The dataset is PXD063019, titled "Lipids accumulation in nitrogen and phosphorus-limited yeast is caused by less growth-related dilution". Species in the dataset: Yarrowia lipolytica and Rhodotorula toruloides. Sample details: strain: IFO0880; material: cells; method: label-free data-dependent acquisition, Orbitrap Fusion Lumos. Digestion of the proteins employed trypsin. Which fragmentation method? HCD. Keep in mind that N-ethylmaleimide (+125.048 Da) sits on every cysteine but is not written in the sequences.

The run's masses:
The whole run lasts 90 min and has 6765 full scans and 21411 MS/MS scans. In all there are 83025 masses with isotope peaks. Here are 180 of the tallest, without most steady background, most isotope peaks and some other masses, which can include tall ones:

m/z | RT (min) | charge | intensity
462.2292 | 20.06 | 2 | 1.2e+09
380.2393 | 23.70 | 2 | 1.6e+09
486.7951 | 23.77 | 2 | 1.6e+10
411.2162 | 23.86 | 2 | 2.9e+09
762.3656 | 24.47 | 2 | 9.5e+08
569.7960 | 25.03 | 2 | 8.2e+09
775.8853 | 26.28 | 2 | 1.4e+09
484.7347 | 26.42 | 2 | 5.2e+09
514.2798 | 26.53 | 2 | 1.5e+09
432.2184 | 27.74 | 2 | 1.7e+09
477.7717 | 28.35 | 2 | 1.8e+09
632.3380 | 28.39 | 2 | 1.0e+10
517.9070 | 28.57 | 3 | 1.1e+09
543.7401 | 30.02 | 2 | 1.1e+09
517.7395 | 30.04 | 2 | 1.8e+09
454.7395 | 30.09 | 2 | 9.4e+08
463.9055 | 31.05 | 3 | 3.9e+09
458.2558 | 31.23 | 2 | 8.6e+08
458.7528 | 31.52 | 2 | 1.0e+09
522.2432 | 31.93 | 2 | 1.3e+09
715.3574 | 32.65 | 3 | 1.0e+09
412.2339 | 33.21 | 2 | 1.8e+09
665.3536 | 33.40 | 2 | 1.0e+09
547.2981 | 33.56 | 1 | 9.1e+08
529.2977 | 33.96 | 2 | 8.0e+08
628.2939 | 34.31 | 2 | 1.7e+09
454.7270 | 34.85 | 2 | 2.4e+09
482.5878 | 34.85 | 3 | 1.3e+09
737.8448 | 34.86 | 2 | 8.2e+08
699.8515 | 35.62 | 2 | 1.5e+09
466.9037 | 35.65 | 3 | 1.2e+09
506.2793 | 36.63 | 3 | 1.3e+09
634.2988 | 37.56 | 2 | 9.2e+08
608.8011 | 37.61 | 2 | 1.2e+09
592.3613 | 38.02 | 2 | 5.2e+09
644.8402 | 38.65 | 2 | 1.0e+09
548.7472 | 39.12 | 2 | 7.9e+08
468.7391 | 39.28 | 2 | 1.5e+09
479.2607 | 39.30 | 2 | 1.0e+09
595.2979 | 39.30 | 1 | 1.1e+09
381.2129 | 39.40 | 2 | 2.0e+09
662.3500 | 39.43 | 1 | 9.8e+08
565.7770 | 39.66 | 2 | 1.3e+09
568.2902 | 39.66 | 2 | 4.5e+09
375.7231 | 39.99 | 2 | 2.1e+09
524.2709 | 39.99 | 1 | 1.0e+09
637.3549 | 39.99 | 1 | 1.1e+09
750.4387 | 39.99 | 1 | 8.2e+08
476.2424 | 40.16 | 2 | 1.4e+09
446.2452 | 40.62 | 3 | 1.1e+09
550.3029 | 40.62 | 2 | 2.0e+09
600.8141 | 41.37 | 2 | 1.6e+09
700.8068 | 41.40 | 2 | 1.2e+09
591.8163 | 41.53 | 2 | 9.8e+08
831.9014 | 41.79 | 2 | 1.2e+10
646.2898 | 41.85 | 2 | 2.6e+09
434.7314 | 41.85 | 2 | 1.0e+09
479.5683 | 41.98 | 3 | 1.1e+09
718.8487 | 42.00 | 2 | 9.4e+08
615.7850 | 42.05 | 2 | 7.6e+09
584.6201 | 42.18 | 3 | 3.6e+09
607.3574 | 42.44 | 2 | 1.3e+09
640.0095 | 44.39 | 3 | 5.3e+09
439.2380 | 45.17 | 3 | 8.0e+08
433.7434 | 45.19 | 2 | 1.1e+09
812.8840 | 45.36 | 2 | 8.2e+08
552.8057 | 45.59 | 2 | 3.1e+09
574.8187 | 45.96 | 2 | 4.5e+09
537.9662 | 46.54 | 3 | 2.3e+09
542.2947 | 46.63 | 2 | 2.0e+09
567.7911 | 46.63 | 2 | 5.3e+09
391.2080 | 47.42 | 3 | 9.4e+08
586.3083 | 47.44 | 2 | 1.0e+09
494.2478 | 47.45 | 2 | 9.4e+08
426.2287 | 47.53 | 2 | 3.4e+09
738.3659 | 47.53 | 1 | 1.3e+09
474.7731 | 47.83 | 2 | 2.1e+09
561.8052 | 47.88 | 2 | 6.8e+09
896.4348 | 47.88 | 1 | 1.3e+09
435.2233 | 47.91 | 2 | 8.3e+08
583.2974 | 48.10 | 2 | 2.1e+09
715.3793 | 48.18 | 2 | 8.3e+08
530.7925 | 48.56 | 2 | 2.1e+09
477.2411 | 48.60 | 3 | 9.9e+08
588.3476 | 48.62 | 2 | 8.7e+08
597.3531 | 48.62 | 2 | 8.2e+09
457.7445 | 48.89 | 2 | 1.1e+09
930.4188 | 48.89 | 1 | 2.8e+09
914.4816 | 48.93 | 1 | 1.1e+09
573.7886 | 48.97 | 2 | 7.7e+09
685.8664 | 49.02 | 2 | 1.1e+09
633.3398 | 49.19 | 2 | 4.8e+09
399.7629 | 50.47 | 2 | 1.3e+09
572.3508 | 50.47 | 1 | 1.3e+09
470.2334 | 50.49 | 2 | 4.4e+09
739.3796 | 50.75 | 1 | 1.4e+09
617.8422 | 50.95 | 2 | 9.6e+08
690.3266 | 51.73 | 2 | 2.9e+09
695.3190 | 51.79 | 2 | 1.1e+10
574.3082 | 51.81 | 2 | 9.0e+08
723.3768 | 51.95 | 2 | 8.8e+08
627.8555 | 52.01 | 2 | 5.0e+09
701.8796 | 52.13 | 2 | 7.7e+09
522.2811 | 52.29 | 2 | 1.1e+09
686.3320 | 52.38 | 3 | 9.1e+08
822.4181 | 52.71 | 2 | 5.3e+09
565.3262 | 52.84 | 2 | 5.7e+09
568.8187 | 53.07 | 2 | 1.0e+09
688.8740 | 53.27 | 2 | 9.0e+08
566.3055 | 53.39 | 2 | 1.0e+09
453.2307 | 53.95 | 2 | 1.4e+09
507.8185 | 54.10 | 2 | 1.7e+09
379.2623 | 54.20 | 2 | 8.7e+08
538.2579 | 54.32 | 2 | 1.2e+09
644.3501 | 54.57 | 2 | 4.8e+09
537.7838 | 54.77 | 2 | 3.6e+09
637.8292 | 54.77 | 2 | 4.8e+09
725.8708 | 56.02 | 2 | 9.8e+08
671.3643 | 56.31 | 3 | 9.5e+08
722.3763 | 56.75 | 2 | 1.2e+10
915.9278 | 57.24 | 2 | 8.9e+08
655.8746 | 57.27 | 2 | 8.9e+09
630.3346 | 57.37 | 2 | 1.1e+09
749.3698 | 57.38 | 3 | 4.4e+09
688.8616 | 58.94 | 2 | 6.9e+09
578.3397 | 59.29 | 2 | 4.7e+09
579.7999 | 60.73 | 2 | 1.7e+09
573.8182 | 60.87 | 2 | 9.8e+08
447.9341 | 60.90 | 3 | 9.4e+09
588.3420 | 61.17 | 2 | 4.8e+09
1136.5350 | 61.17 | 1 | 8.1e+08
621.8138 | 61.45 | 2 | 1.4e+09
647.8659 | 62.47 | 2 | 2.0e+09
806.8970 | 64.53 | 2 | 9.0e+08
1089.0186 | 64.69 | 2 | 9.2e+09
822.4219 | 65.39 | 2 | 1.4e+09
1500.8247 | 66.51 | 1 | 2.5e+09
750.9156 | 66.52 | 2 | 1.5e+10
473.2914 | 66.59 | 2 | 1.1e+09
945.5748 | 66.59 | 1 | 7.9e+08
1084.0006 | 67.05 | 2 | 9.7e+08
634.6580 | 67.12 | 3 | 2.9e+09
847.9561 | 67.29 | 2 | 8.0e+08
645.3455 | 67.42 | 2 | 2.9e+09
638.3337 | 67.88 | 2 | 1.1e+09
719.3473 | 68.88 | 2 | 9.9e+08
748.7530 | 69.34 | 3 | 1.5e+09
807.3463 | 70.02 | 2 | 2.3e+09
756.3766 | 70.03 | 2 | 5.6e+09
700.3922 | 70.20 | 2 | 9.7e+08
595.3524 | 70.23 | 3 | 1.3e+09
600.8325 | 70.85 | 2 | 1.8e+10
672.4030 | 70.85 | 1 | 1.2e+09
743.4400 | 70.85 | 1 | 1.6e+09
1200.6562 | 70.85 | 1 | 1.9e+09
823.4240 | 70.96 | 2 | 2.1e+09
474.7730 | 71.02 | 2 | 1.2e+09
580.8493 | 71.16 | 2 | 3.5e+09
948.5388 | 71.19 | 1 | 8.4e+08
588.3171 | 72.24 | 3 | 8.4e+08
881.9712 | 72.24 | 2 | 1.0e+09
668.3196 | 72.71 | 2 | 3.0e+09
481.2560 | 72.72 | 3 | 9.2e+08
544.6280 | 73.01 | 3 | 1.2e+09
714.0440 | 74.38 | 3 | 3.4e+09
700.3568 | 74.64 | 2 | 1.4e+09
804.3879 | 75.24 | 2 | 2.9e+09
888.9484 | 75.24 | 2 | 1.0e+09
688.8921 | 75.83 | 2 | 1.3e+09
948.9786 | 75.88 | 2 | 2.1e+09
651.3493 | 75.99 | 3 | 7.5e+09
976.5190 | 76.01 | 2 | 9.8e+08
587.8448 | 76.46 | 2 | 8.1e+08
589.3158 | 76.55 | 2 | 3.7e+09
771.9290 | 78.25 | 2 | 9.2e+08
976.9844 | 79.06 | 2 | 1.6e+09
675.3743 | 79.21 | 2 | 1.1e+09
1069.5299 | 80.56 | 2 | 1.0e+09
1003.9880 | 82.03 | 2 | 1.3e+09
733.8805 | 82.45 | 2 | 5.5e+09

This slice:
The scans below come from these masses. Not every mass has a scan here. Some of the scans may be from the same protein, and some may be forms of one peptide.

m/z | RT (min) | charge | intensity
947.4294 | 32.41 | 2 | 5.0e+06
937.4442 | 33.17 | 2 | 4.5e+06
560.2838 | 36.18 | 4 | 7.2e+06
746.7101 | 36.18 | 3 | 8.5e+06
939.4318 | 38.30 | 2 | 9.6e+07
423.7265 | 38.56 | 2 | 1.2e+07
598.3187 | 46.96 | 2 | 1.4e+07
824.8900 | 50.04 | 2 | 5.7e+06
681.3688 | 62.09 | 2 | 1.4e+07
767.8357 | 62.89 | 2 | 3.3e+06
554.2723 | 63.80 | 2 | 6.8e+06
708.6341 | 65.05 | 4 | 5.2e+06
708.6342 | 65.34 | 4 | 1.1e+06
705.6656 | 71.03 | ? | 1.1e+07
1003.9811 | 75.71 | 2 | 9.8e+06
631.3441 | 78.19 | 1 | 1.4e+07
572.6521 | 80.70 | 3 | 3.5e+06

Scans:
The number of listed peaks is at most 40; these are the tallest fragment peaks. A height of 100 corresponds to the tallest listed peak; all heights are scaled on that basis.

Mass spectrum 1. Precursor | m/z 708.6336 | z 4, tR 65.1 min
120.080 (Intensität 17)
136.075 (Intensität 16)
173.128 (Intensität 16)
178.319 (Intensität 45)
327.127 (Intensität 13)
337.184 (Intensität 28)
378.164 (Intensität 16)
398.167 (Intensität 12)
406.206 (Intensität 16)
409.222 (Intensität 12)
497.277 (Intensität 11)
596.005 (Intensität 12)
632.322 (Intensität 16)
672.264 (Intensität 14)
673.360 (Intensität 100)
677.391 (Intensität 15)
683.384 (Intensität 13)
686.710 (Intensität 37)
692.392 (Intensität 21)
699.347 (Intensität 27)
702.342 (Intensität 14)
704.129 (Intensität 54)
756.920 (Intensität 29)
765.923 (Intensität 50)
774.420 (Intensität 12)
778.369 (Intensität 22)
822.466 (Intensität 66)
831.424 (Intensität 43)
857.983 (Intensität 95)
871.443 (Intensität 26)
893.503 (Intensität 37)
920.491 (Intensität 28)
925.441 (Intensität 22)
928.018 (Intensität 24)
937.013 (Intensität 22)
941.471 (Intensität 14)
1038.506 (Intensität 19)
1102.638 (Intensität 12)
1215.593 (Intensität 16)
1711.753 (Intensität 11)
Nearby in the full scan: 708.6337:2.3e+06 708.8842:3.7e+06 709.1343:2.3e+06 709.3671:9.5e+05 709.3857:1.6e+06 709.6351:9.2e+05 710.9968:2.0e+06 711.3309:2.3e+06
Peak identities:
m/z 406.206: y4
m/z 673.360: y7 +PAV
m/z 337.184: y7^2
m/z 774.420: y8 +T
m/z 831.424: y9 +G
m/z 409.222: b4
m/z 1102.638: b10
m/z 692.392: b13^2 +PPS
m/z 765.923: b14^2 +F
m/z 822.466: b15^2 +L
m/z 857.983: b16^2 +A
m/z 893.503: b17^2 +A
m/z 596.005: b17^3
m/z 937.013: b18^2 +S
m/z 686.710: b20^3 +QG
m/z 941.471: y10-H2O
m/z 683.384: b13-H2O^2
m/z 756.920: b14-H2O^2
m/z 928.018: b18-H2O^2
m/z 704.129: p-H2O^4
m/z 120.080: immonium F
Potential peptides:
* LGTHLVDRPLPPSFLAASQGTPAVGSSR, probability 90%
Source protein: ER-Golgi trafficking TRAPP I complex 85 kDa subunit-domain containing protein (AAT19DRAFT_12343, A0A2T0AG07)

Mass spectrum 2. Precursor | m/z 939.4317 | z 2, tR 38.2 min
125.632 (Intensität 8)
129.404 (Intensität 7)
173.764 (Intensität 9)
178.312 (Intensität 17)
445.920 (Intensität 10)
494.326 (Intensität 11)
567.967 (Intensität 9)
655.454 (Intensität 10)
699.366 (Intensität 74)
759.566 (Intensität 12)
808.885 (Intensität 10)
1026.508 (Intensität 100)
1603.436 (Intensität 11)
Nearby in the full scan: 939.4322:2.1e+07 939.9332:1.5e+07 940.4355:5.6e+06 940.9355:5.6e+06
Peak identities:
m/z 699.366: y6
m/z 1026.508: y9 +PTE
Potential peptides:
* YMGEQSGVPTEPPEQTK, probability 60%
Source protein: Phosphomevalonate kinase (FGENESH: predicted gene_1.296, A0A0K3C7I9), if the peptide is right

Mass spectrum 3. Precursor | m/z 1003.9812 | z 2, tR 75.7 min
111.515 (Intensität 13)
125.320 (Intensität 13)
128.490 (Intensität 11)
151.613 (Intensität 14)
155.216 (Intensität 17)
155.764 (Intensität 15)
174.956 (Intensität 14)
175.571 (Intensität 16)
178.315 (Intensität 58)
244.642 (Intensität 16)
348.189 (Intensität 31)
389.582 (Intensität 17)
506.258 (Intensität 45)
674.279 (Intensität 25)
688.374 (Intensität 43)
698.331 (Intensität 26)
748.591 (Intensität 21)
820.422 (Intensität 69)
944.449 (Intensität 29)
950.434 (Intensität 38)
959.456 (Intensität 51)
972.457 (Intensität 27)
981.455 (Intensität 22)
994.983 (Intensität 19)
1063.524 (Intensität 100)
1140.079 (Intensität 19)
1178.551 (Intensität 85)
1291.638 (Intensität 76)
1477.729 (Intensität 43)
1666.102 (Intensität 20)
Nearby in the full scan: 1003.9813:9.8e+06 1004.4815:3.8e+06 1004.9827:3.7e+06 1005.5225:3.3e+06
Peak identities:
m/z 348.189: y4
m/z 506.258: y6 +GT
m/z 820.422: y10
m/z 1063.524: y12 +GW
m/z 1178.551: y13 +D
m/z 1291.638: y14 +L
m/z 1477.729: y15 +W
m/z 944.449: b10
m/z 688.374: y8-H2O
m/z 698.331: b8-H2O
m/z 994.983: p-H2O^2
Potential peptides:
* LGGTGGSWLDGWGGSIGTSGGK, probability 90%
Source protein: FGENESH: predicted gene_12.1 protein (FGENESH: predicted gene_12.1, A0A0K3CND5)

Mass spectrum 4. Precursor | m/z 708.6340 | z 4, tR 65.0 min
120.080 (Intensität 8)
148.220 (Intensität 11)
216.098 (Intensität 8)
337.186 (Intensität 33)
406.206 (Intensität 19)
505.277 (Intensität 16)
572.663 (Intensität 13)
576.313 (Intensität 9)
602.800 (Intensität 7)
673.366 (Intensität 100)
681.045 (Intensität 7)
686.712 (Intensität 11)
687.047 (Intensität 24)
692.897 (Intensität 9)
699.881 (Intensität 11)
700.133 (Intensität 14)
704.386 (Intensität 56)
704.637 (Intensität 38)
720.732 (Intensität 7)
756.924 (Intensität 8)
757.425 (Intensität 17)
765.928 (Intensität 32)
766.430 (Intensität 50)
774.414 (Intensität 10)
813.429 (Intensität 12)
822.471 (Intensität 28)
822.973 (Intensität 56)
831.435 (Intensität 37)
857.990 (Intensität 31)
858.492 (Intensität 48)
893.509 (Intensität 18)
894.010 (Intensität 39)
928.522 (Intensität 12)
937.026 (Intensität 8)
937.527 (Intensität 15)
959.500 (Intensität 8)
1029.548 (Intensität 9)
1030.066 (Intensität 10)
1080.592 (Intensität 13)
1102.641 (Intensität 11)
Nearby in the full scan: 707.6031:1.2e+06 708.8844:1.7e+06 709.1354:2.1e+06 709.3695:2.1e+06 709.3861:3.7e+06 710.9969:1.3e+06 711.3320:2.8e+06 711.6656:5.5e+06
The same precursor as scan 1 and at about the same time. The peaks in common include scan 1's b17^2, b18^2, b20^3, y4, y7, y7^2, y8 and y9.
Peak identities:
m/z 406.206: y4
m/z 505.277: y5 +V
m/z 576.313: y6 +A
m/z 673.366: y7 +P
m/z 337.186: y7^2
m/z 774.414: y8 +T
m/z 831.435: y9 +G
m/z 959.500: y10 +Q
m/z 1102.641: b10
m/z 765.928: b14^2
m/z 822.471: b15^2 +L
m/z 857.990: b16^2 +A
m/z 893.509: b17^2 +A
m/z 937.026: b18^2 +S
m/z 686.712: b20^3 +QG
m/z 813.429: y9-H2O
m/z 756.924: b14-H2O^2
m/z 704.386: p-NH3^4
m/z 216.098: internal-SQ
m/z 120.080: immonium F
m/z 687.047: b20^3 13C
m/z 704.637: p-NH3^4 13C
m/z 766.430: b14^2 13C
m/z 858.492: b16^2 13C
m/z 937.527: b18^2 13C
Potential peptides:
* LGTHLVDRPLPPSFLAASQGTPAVGSSR, probability 90%
Source protein: ER-Golgi trafficking TRAPP I complex 85 kDa subunit-domain containing protein (AAT19DRAFT_12343, A0A2T0AG07)

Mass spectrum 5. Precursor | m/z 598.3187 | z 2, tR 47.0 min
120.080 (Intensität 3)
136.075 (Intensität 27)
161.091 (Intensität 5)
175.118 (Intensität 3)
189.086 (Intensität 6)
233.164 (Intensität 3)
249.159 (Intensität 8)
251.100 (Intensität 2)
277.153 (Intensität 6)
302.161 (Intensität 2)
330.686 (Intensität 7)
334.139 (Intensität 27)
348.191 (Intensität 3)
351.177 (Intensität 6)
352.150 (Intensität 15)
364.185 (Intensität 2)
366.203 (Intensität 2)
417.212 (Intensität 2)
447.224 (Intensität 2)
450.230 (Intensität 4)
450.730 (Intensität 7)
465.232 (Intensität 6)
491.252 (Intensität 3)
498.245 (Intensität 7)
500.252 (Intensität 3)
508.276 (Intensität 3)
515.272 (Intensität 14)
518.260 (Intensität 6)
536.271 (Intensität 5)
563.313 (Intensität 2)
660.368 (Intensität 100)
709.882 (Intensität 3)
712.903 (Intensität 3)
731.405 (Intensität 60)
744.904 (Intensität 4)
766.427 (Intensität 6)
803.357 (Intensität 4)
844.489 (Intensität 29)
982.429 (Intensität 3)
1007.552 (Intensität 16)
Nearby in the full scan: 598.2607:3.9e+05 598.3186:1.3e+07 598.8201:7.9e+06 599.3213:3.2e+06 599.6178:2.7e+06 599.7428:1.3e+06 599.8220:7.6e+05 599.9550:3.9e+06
Peak identities:
m/z 175.118: y1 +R
m/z 450.230: y4 +STS
m/z 563.313: y5 +I
m/z 660.368: y6 +P
m/z 330.686: y6^2
m/z 731.405: y7 +A
m/z 366.203: y7^2
m/z 844.489: y8 +L
m/z 1007.552: y9 +Y
m/z 189.086: b2 +TS
m/z 352.150: b3 +Y
m/z 465.232: b4 +L
m/z 536.271: b5 +A
m/z 334.139: b3-H2O
m/z 447.224: b4-H2O
m/z 518.260: b5-H2O
m/z 161.091: a2
m/z 508.276: a5
m/z 249.159: internal-YL-CO
m/z 251.100: internal-SY
m/z 277.153: internal-YL
m/z 348.191: internal-YLA
m/z 364.185: internal-SYL
m/z 136.075: immonium Y
Potential peptides:
* TSYLAPISTSR, probability 99%
Source protein: Protein arginine N-methyltransferase (FGENESH: predicted gene_1.567, A0A0K3CC19)

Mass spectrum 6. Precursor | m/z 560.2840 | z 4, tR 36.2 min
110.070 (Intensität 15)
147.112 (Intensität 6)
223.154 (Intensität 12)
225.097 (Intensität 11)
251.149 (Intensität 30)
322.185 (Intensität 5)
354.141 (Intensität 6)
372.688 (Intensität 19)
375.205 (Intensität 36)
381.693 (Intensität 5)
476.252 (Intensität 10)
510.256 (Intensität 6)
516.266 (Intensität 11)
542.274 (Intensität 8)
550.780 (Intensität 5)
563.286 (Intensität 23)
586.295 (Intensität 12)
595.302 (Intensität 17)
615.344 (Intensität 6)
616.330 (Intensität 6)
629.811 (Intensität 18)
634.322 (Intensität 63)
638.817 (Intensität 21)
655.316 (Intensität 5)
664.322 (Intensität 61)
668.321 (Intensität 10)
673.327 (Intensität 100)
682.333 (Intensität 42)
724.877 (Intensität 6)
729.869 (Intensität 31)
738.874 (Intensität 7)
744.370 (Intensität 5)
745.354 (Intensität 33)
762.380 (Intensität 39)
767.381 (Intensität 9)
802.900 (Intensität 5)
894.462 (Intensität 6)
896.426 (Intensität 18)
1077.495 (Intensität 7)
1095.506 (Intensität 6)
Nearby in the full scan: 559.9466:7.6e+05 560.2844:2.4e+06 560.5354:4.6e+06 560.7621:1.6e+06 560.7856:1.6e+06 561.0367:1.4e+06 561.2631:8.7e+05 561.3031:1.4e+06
Peak identities:
m/z 147.112: y1 +K
m/z 375.205: y3 +PM
m/z 476.252: y4 +T
m/z 563.286: y5 +S
m/z 634.322: y6 +A
m/z 762.380: y7 +Q
m/z 381.693: y7^2
m/z 251.149: b2 +HL
m/z 322.185: b3 +A
m/z 894.462: b9
m/z 516.266: b10^2 +H
m/z 595.302: b12^2 +SA
m/z 638.817: b13^2 +S
m/z 682.333: b14^2 +S
m/z 738.874: b15^2 +I
m/z 802.900: b16^2 +Q
m/z 744.370: y7-H2O
m/z 745.354: y7-NH3
m/z 372.688: y7-H2O^2
m/z 664.322: y13-NH3^2
m/z 550.780: b11-H2O^2
m/z 586.295: b12-H2O^2
m/z 629.811: b13-H2O^2
m/z 673.327: b14-H2O^2
m/z 729.869: b15-H2O^2
m/z 223.154: a2
m/z 225.097: internal-HS
m/z 110.070: immonium H
Potential peptides:
* HLASTPTSVHSASSIQASTPMK, probability 99%
Source protein: BY PROTMAP: gi|472580659|gb|EMS18443.1| GABA permease [Rhodosporidium toruloides NP11] gi|647397146|emb|CDR39948.1| RHTO0S04e12420g1_1 [Rhodosporidium toruloides] (FGENESH: predicted gene_8.489, A0A0K3CIL5)

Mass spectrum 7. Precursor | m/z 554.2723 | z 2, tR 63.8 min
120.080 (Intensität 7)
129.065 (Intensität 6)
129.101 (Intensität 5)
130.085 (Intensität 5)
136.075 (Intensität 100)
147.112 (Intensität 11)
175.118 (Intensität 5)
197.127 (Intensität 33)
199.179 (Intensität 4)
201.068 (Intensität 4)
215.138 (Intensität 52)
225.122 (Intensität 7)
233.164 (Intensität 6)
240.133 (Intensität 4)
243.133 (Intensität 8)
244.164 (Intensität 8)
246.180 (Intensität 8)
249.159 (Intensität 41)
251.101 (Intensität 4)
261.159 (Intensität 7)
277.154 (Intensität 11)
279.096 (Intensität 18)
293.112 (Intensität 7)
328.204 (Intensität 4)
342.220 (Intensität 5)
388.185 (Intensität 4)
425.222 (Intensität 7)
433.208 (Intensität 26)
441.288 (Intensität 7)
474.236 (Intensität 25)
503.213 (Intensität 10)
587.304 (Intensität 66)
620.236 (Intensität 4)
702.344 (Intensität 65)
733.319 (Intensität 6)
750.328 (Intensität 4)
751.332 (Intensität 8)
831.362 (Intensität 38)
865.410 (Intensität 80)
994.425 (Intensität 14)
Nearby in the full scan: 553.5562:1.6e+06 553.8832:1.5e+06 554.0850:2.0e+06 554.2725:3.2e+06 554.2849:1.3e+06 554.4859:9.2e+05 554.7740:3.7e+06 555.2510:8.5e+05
Peak identities:
m/z 147.112: y1 +K
m/z 246.180: y2 +V
m/z 474.236: y3 +C
m/z 702.344: y5 +DL
m/z 865.410: y6 +Y
m/z 433.208: y6^2
m/z 243.133: b2 +EI
m/z 129.101: y1-H2O
m/z 130.085: y1-NH3
m/z 225.122: b2-H2O
m/z 388.185: b3-H2O
m/z 503.213: b4-H2O
m/z 215.138: a2
m/z 249.159: internal-IY-CO
m/z 251.101: internal-YD-CO
m/z 277.154: internal-IY
m/z 279.096: internal-YD
m/z 620.236: internal-YDLC
m/z 136.075: immonium Y
Potential peptides:
* EIYDLCVK, probability 99%
Source protein: Pyridoxal phosphate-dependent transferase (FGENESH: predicted gene_6.377, A0A0K3CCW5)

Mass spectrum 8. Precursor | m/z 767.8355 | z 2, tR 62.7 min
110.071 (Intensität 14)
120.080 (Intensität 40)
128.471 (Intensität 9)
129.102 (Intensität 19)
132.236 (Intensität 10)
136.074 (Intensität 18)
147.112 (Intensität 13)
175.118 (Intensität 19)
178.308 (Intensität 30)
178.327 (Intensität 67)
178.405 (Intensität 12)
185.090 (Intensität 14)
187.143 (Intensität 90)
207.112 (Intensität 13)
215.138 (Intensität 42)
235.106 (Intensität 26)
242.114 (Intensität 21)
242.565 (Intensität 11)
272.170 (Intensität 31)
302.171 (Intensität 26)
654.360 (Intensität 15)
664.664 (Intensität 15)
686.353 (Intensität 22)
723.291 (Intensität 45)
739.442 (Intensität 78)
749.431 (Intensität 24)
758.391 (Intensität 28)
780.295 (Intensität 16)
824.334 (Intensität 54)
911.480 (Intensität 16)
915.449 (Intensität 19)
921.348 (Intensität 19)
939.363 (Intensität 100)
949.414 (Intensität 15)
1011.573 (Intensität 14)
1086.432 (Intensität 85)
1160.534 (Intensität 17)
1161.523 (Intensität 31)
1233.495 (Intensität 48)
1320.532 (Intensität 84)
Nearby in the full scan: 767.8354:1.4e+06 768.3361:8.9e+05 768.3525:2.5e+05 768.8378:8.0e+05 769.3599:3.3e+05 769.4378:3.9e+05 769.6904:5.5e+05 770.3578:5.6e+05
Peak identities:
m/z 175.118: y1 +R
m/z 723.291: y7
m/z 824.334: y8 +T
m/z 939.363: y9 +D
m/z 1086.432: y10 +F
m/z 1233.495: y11 +F
m/z 1320.532: y12 +S
m/z 215.138: b2 +TL
m/z 302.171: b3 +S
m/z 921.348: y9-H2O
m/z 187.143: a2
m/z 207.112: internal-SF-CO
m/z 235.106: internal-SF
m/z 120.080: immonium F
Potential peptides:
* TLSFFDTGSDDSSR, probability 99%
Source protein: FGENESH: predicted gene_12.1 protein (FGENESH: predicted gene_12.1, A0A0K3CND5)

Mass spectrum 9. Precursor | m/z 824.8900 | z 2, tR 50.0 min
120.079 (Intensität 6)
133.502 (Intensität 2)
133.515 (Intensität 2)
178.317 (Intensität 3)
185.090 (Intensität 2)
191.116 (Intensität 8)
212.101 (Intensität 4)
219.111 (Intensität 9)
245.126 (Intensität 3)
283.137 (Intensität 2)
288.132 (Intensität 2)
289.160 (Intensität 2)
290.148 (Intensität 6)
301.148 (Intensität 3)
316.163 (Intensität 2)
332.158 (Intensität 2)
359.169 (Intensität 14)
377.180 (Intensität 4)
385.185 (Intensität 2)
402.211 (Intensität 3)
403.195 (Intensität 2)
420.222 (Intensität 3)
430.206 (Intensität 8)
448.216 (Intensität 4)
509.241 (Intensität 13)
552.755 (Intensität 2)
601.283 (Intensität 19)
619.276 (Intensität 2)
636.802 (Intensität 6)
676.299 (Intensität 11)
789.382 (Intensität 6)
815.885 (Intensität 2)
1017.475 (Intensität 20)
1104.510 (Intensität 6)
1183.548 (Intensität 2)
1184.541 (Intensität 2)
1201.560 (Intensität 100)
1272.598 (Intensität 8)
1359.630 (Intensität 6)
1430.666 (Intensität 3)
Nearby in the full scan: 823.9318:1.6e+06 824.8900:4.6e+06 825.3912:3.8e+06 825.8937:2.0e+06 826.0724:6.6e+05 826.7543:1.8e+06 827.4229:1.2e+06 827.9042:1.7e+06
Peak identities:
m/z 289.160: y3 +GGR
m/z 619.276: y6 +SNE
m/z 676.299: y7 +G
m/z 789.382: y8 +L
m/z 1017.475: y10 +PM
m/z 509.241: y10^2
m/z 1104.510: y11 +S
m/z 552.755: y11^2
m/z 1201.560: y12 +P
m/z 601.283: y12^2
m/z 1272.598: y13 +A
m/z 636.802: y13^2
m/z 1359.630: y14 +S
m/z 1430.666: y15 +A
m/z 219.111: b2 +AF
m/z 290.148: b3 +A
m/z 377.180: b4 +S
m/z 448.216: b5 +A
m/z 1183.548: y12-H2O
m/z 1184.541: y12-NH3
m/z 359.169: b4-H2O
m/z 430.206: b5-H2O
m/z 191.116: a2
m/z 420.222: a5
m/z 815.885: p-H2O^2
m/z 185.090: internal-PS
m/z 120.079: immonium F
Potential peptides:
* AFASAPSPMLGSNEGGR, probability 99%
Source protein: Protein arginine N-methyltransferase (FGENESH: predicted gene_1.567, A0A0K3CC19)

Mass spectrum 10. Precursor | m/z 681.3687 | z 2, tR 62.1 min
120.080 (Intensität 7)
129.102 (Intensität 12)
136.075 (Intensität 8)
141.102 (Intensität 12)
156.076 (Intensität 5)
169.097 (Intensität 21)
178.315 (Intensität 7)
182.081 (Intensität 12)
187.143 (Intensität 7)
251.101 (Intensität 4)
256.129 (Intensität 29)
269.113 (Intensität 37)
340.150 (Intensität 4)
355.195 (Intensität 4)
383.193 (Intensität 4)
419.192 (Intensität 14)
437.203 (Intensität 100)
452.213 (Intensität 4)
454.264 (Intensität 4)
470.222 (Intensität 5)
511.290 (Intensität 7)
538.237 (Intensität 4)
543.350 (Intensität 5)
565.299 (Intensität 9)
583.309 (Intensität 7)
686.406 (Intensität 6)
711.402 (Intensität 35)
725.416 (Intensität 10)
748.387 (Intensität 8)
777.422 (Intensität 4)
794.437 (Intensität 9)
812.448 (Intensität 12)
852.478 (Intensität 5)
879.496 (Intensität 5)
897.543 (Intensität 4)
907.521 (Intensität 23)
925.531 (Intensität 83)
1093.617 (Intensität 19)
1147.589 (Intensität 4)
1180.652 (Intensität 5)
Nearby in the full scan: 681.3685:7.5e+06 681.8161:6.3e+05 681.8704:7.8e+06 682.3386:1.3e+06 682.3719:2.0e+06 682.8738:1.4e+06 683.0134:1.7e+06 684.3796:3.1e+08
Peak identities:
m/z 182.081: y1 +Y
m/z 269.113: y2 +S
m/z 340.150: y3 +A
m/z 437.203: y4 +P
m/z 1147.589: y11
m/z 725.416: b7
m/z 812.448: b8 +S
m/z 925.531: b9 +I
m/z 1093.617: b11 +PA
m/z 1180.652: b12 +S
m/z 251.101: y2-H2O
m/z 419.192: y4-H2O
m/z 565.299: y11-H2O^2
m/z 794.437: b8-H2O
m/z 907.521: b9-H2O
m/z 454.264: b9-H2O^2
m/z 187.143: a2
m/z 897.543: a9
m/z 141.102: internal-PA-CO
m/z 169.097: internal-PA
m/z 256.129: internal-PAS
m/z 383.193: internal-PDGI
m/z 470.222: internal-PDGIS
m/z 583.309: internal-PDGISI
m/z 136.075: immonium Y
Potential peptides:
* TLKPDGISIPASY, probability 99%
Source protein: Protein arginine N-methyltransferase (FGENESH: predicted gene_1.567, A0A0K3CC19)

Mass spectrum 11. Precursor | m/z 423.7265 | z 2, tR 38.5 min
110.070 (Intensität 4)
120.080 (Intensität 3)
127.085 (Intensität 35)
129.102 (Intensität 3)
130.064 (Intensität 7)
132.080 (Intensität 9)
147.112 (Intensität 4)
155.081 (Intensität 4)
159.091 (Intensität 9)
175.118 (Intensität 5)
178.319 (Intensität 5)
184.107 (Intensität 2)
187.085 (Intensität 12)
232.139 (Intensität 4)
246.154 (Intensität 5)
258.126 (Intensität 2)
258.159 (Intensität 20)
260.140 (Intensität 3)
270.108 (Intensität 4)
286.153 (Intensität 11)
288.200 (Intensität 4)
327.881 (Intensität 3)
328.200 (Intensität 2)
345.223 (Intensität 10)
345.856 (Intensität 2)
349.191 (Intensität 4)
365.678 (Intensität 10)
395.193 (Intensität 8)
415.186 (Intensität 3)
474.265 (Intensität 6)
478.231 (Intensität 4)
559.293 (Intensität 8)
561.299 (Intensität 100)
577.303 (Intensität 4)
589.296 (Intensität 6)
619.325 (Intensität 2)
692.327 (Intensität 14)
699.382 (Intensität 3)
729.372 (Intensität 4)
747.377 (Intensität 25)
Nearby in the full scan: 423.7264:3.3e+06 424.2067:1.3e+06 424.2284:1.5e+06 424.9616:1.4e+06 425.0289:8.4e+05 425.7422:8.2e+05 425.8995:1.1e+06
Peak identities:
m/z 175.118: y1 +R
m/z 232.139: y2 +G
m/z 345.223: y3 +L
m/z 474.265: y4 +E
m/z 561.299: y5 +S
m/z 747.377: y6 +W
m/z 286.153: b2 +VW
m/z 328.200: y3-NH3
m/z 365.678: y6-NH3^2
m/z 258.159: a2
m/z 159.091: immonium W
Potential peptides:
* VWSELGR, probability 95%
Source protein: Phosphomevalonate kinase (FGENESH: predicted gene_1.296, A0A0K3C7I9)

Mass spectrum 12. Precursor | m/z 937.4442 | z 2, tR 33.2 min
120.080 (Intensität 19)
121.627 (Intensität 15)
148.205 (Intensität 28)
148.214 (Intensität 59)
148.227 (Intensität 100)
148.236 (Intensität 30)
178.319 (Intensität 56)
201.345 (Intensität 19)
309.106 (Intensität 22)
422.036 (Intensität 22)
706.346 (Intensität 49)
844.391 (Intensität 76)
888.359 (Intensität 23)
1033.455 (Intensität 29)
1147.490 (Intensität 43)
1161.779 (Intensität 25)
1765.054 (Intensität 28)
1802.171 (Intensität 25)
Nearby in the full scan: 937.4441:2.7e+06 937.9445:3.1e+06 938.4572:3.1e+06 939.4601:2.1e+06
Peak identities: -
Potential peptides: unassigned

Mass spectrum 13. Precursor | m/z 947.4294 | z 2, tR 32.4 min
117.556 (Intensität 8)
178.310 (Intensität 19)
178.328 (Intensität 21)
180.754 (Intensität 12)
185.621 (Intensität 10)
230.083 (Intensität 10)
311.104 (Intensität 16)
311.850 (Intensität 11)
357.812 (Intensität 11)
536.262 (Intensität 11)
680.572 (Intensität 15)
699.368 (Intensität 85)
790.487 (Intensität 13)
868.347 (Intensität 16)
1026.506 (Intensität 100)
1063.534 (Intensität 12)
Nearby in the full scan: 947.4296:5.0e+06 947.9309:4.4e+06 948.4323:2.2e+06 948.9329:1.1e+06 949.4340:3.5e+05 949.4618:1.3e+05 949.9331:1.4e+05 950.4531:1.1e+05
Peak identities:
m/z 699.368: y6
m/z 1026.506: y9 +PTE
m/z 311.104: b2 +YM[Oxidation]
m/z 868.347: b8
Potential peptides:
* YM[Oxidation]GEQSGVPTEPPEQTK, probability 60%
Source protein: Phosphomevalonate kinase (FGENESH: predicted gene_1.296, A0A0K3C7I9), if the peptide is right

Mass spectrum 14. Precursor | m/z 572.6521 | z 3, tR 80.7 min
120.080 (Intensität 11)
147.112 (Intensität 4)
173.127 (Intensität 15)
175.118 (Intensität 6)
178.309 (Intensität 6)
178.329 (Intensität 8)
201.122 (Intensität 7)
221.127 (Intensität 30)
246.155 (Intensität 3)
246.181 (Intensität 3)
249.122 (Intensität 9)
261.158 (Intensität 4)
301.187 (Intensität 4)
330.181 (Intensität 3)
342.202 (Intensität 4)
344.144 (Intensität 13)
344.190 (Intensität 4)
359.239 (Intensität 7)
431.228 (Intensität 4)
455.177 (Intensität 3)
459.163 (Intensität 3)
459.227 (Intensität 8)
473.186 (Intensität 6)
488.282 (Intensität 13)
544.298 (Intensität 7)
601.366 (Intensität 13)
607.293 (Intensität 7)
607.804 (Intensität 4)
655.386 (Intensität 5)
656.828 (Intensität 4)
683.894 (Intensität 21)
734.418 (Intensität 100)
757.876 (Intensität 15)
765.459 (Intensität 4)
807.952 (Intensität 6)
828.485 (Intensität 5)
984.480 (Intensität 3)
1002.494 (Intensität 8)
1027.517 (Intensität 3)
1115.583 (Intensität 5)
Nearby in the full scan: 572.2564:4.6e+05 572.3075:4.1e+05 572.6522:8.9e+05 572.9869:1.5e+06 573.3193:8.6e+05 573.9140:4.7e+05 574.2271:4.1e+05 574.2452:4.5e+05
Peak identities:
m/z 175.118: y1 +R
m/z 246.155: y2 +A
m/z 359.239: y3 +L
m/z 488.282: y4 +E
m/z 601.366: y5 +L
m/z 301.187: y5^2
m/z 828.485: y8 +GGL
m/z 655.386: y12^2
m/z 683.894: y13^2 +G
m/z 734.418: y14^2 +T
m/z 807.952: y15^2 +F
m/z 249.122: b2 +TF
m/z 1002.494: b10
m/z 1115.583: b11 +L
m/z 984.480: b10-H2O
m/z 221.127: a2
m/z 120.080: immonium F
Potential peptides:
* TFTGPRDLGGLLELAR, probability 99%
Source protein: BY PROTMAP: gi|472580659|gb|EMS18443.1| GABA permease [Rhodosporidium toruloides NP11] gi|647397146|emb|CDR39948.1| RHTO0S04e12420g1_1 [Rhodosporidium toruloides] (FGENESH: predicted gene_8.489, A0A0K3CIL5)

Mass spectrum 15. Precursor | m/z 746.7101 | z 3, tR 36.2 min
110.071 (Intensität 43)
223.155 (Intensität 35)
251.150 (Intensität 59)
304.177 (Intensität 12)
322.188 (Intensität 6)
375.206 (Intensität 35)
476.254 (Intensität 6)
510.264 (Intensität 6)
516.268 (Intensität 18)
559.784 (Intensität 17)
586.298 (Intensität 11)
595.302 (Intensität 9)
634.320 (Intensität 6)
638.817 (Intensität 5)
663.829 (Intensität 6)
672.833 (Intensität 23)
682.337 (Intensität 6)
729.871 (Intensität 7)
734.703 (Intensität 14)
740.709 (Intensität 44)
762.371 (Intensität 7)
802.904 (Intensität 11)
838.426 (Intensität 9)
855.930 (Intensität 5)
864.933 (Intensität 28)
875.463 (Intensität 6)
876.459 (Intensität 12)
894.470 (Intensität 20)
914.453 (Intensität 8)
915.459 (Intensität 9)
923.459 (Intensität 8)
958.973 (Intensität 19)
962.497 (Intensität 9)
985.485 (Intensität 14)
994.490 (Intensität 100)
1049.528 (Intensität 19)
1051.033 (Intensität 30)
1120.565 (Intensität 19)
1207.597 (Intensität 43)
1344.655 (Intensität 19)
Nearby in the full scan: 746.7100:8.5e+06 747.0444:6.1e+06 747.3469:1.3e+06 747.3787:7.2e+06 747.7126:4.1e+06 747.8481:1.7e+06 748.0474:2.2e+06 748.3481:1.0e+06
The same neutral mass as scan 6, at another charge and at about the same time. The peaks in common include that scan's b10^2, b12^2, b13^2, b14^2, b16^2, y3, y4 and y6.
Peak identities:
m/z 375.206: y3 +PMK
m/z 476.254: y4 +T
m/z 634.320: y6 +AS
m/z 875.463: y8 +IQ
m/z 962.497: y9 +S
m/z 1049.528: y10 +S
m/z 1120.565: y11 +A
m/z 1207.597: y12 +S
m/z 1344.655: y13 +H
m/z 672.833: y13^2
m/z 864.933: y17^2
m/z 915.459: y18^2 +T
m/z 958.973: y19^2 +S
m/z 994.490: y20^2 +A
m/z 1051.033: y21^2 +L
m/z 251.150: b2 +HL
m/z 322.188: b3 +A
m/z 510.264: b5 +ST
m/z 894.470: b9
m/z 516.268: b10^2 +H
m/z 559.784: b11^2 +S
m/z 595.302: b12^2 +A
m/z 638.817: b13^2 +S
m/z 682.337: b14^2 +S
m/z 802.904: b16^2 +IQ
m/z 838.426: b17^2 +A
m/z 663.829: y13-H2O^2
m/z 855.930: y17-H2O^2
m/z 985.485: y20-H2O^2
m/z 304.177: b3-H2O
m/z 876.459: b9-H2O
m/z 586.298: b12-H2O^2
m/z 729.871: b15-H2O^2
m/z 923.459: b19-H2O^2
m/z 223.155: a2
m/z 740.709: p-H2O^3
m/z 110.071: immonium H
Potential peptides:
* HLASTPTSVHSASSIQASTPMK, probability 99%
Source protein: BY PROTMAP: gi|472580659|gb|EMS18443.1| GABA permease [Rhodosporidium toruloides NP11] gi|647397146|emb|CDR39948.1| RHTO0S04e12420g1_1 [Rhodosporidium toruloides] (FGENESH: predicted gene_8.489, A0A0K3CIL5)

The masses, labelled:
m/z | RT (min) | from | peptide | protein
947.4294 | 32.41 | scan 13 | YM[Oxidation]GEQSGVPTEPPEQTK (uncertain) | Phosphomevalonate kinase (A0A0K3C7I9), if the peptide is right
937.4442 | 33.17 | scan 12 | unlabelled | -
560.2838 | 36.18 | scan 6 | HLASTPTSVHSASSIQASTPMK | BY PROTMAP: gi|472580659|gb|EMS18443.1| GABA permease [Rhodosporidium toruloides NP11] gi|647397146|emb|CDR39948.1| RHTO0S04e12420g1_1 [Rhodosporidium toruloides] (A0A0K3CIL5)
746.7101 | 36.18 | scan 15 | HLASTPTSVHSASSIQASTPMK | BY PROTMAP: gi|472580659|gb|EMS18443.1| GABA permease [Rhodosporidium toruloides NP11] gi|647397146|emb|CDR39948.1| RHTO0S04e12420g1_1 [Rhodosporidium toruloides] (A0A0K3CIL5)
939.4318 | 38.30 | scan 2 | YMGEQSGVPTEPPEQTK (uncertain) | Phosphomevalonate kinase (A0A0K3C7I9), if the peptide is right
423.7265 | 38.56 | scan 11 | VWSELGR | Phosphomevalonate kinase (A0A0K3C7I9)
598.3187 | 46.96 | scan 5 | TSYLAPISTSR | Protein arginine N-methyltransferase (A0A0K3CC19)
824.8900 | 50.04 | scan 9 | AFASAPSPMLGSNEGGR | Protein arginine N-methyltransferase (A0A0K3CC19)
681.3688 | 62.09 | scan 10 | TLKPDGISIPASY | Protein arginine N-methyltransferase (A0A0K3CC19)
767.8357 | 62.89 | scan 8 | TLSFFDTGSDDSSR | FGENESH: predicted gene_12.1 protein (A0A0K3CND5)
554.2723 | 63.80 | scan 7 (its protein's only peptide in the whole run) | EIYDLCVK | Pyridoxal phosphate-dependent transferase (A0A0K3CCW5) (rests on one peptide)
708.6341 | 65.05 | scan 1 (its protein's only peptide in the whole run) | LGTHLVDRPLPPSFLAASQGTPAVGSSR | ER-Golgi trafficking TRAPP I complex 85 kDa subunit-domain containing protein (A0A2T0AG07) (rests on one peptide)
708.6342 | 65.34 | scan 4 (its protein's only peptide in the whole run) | LGTHLVDRPLPPSFLAASQGTPAVGSSR | ER-Golgi trafficking TRAPP I complex 85 kDa subunit-domain containing protein (A0A2T0AG07) (rests on one peptide)
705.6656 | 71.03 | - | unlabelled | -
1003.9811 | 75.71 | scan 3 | LGGTGGSWLDGWGGSIGTSGGK | FGENESH: predicted gene_12.1 protein (A0A0K3CND5)
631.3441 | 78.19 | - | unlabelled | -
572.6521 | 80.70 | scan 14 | TFTGPRDLGGLLELAR | BY PROTMAP: gi|472580659|gb|EMS18443.1| GABA permease [Rhodosporidium toruloides NP11] gi|647397146|emb|CDR39948.1| RHTO0S04e12420g1_1 [Rhodosporidium toruloides] (A0A0K3CIL5)

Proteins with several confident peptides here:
- Scans 3 and 8: 2 peptides of FGENESH: predicted gene_12.1 protein (FGENESH: predicted gene_12.1, A0A0K3CND5). These scans cover residues 88-109 and 167-180 of its 788 residues.
- Scans 5, 9 and 10: 3 peptides of Protein arginine N-methyltransferase (FGENESH: predicted gene_1.567, A0A0K3CC19). These scans cover residues 541-564 and 778-794 of its 836 residues.
- Scans 6, 14 and 15: 2 peptides of BY PROTMAP: gi|472580659|gb|EMS18443.1| GABA permease [Rhodosporidium toruloides NP11] gi|647397146|emb|CDR39948.1| RHTO0S04e12420g1_1 [Rhodosporidium toruloides] (FGENESH: predicted gene_8.489, A0A0K3CIL5). These scans cover residues 13-34 and 532-547 of its 580 residues.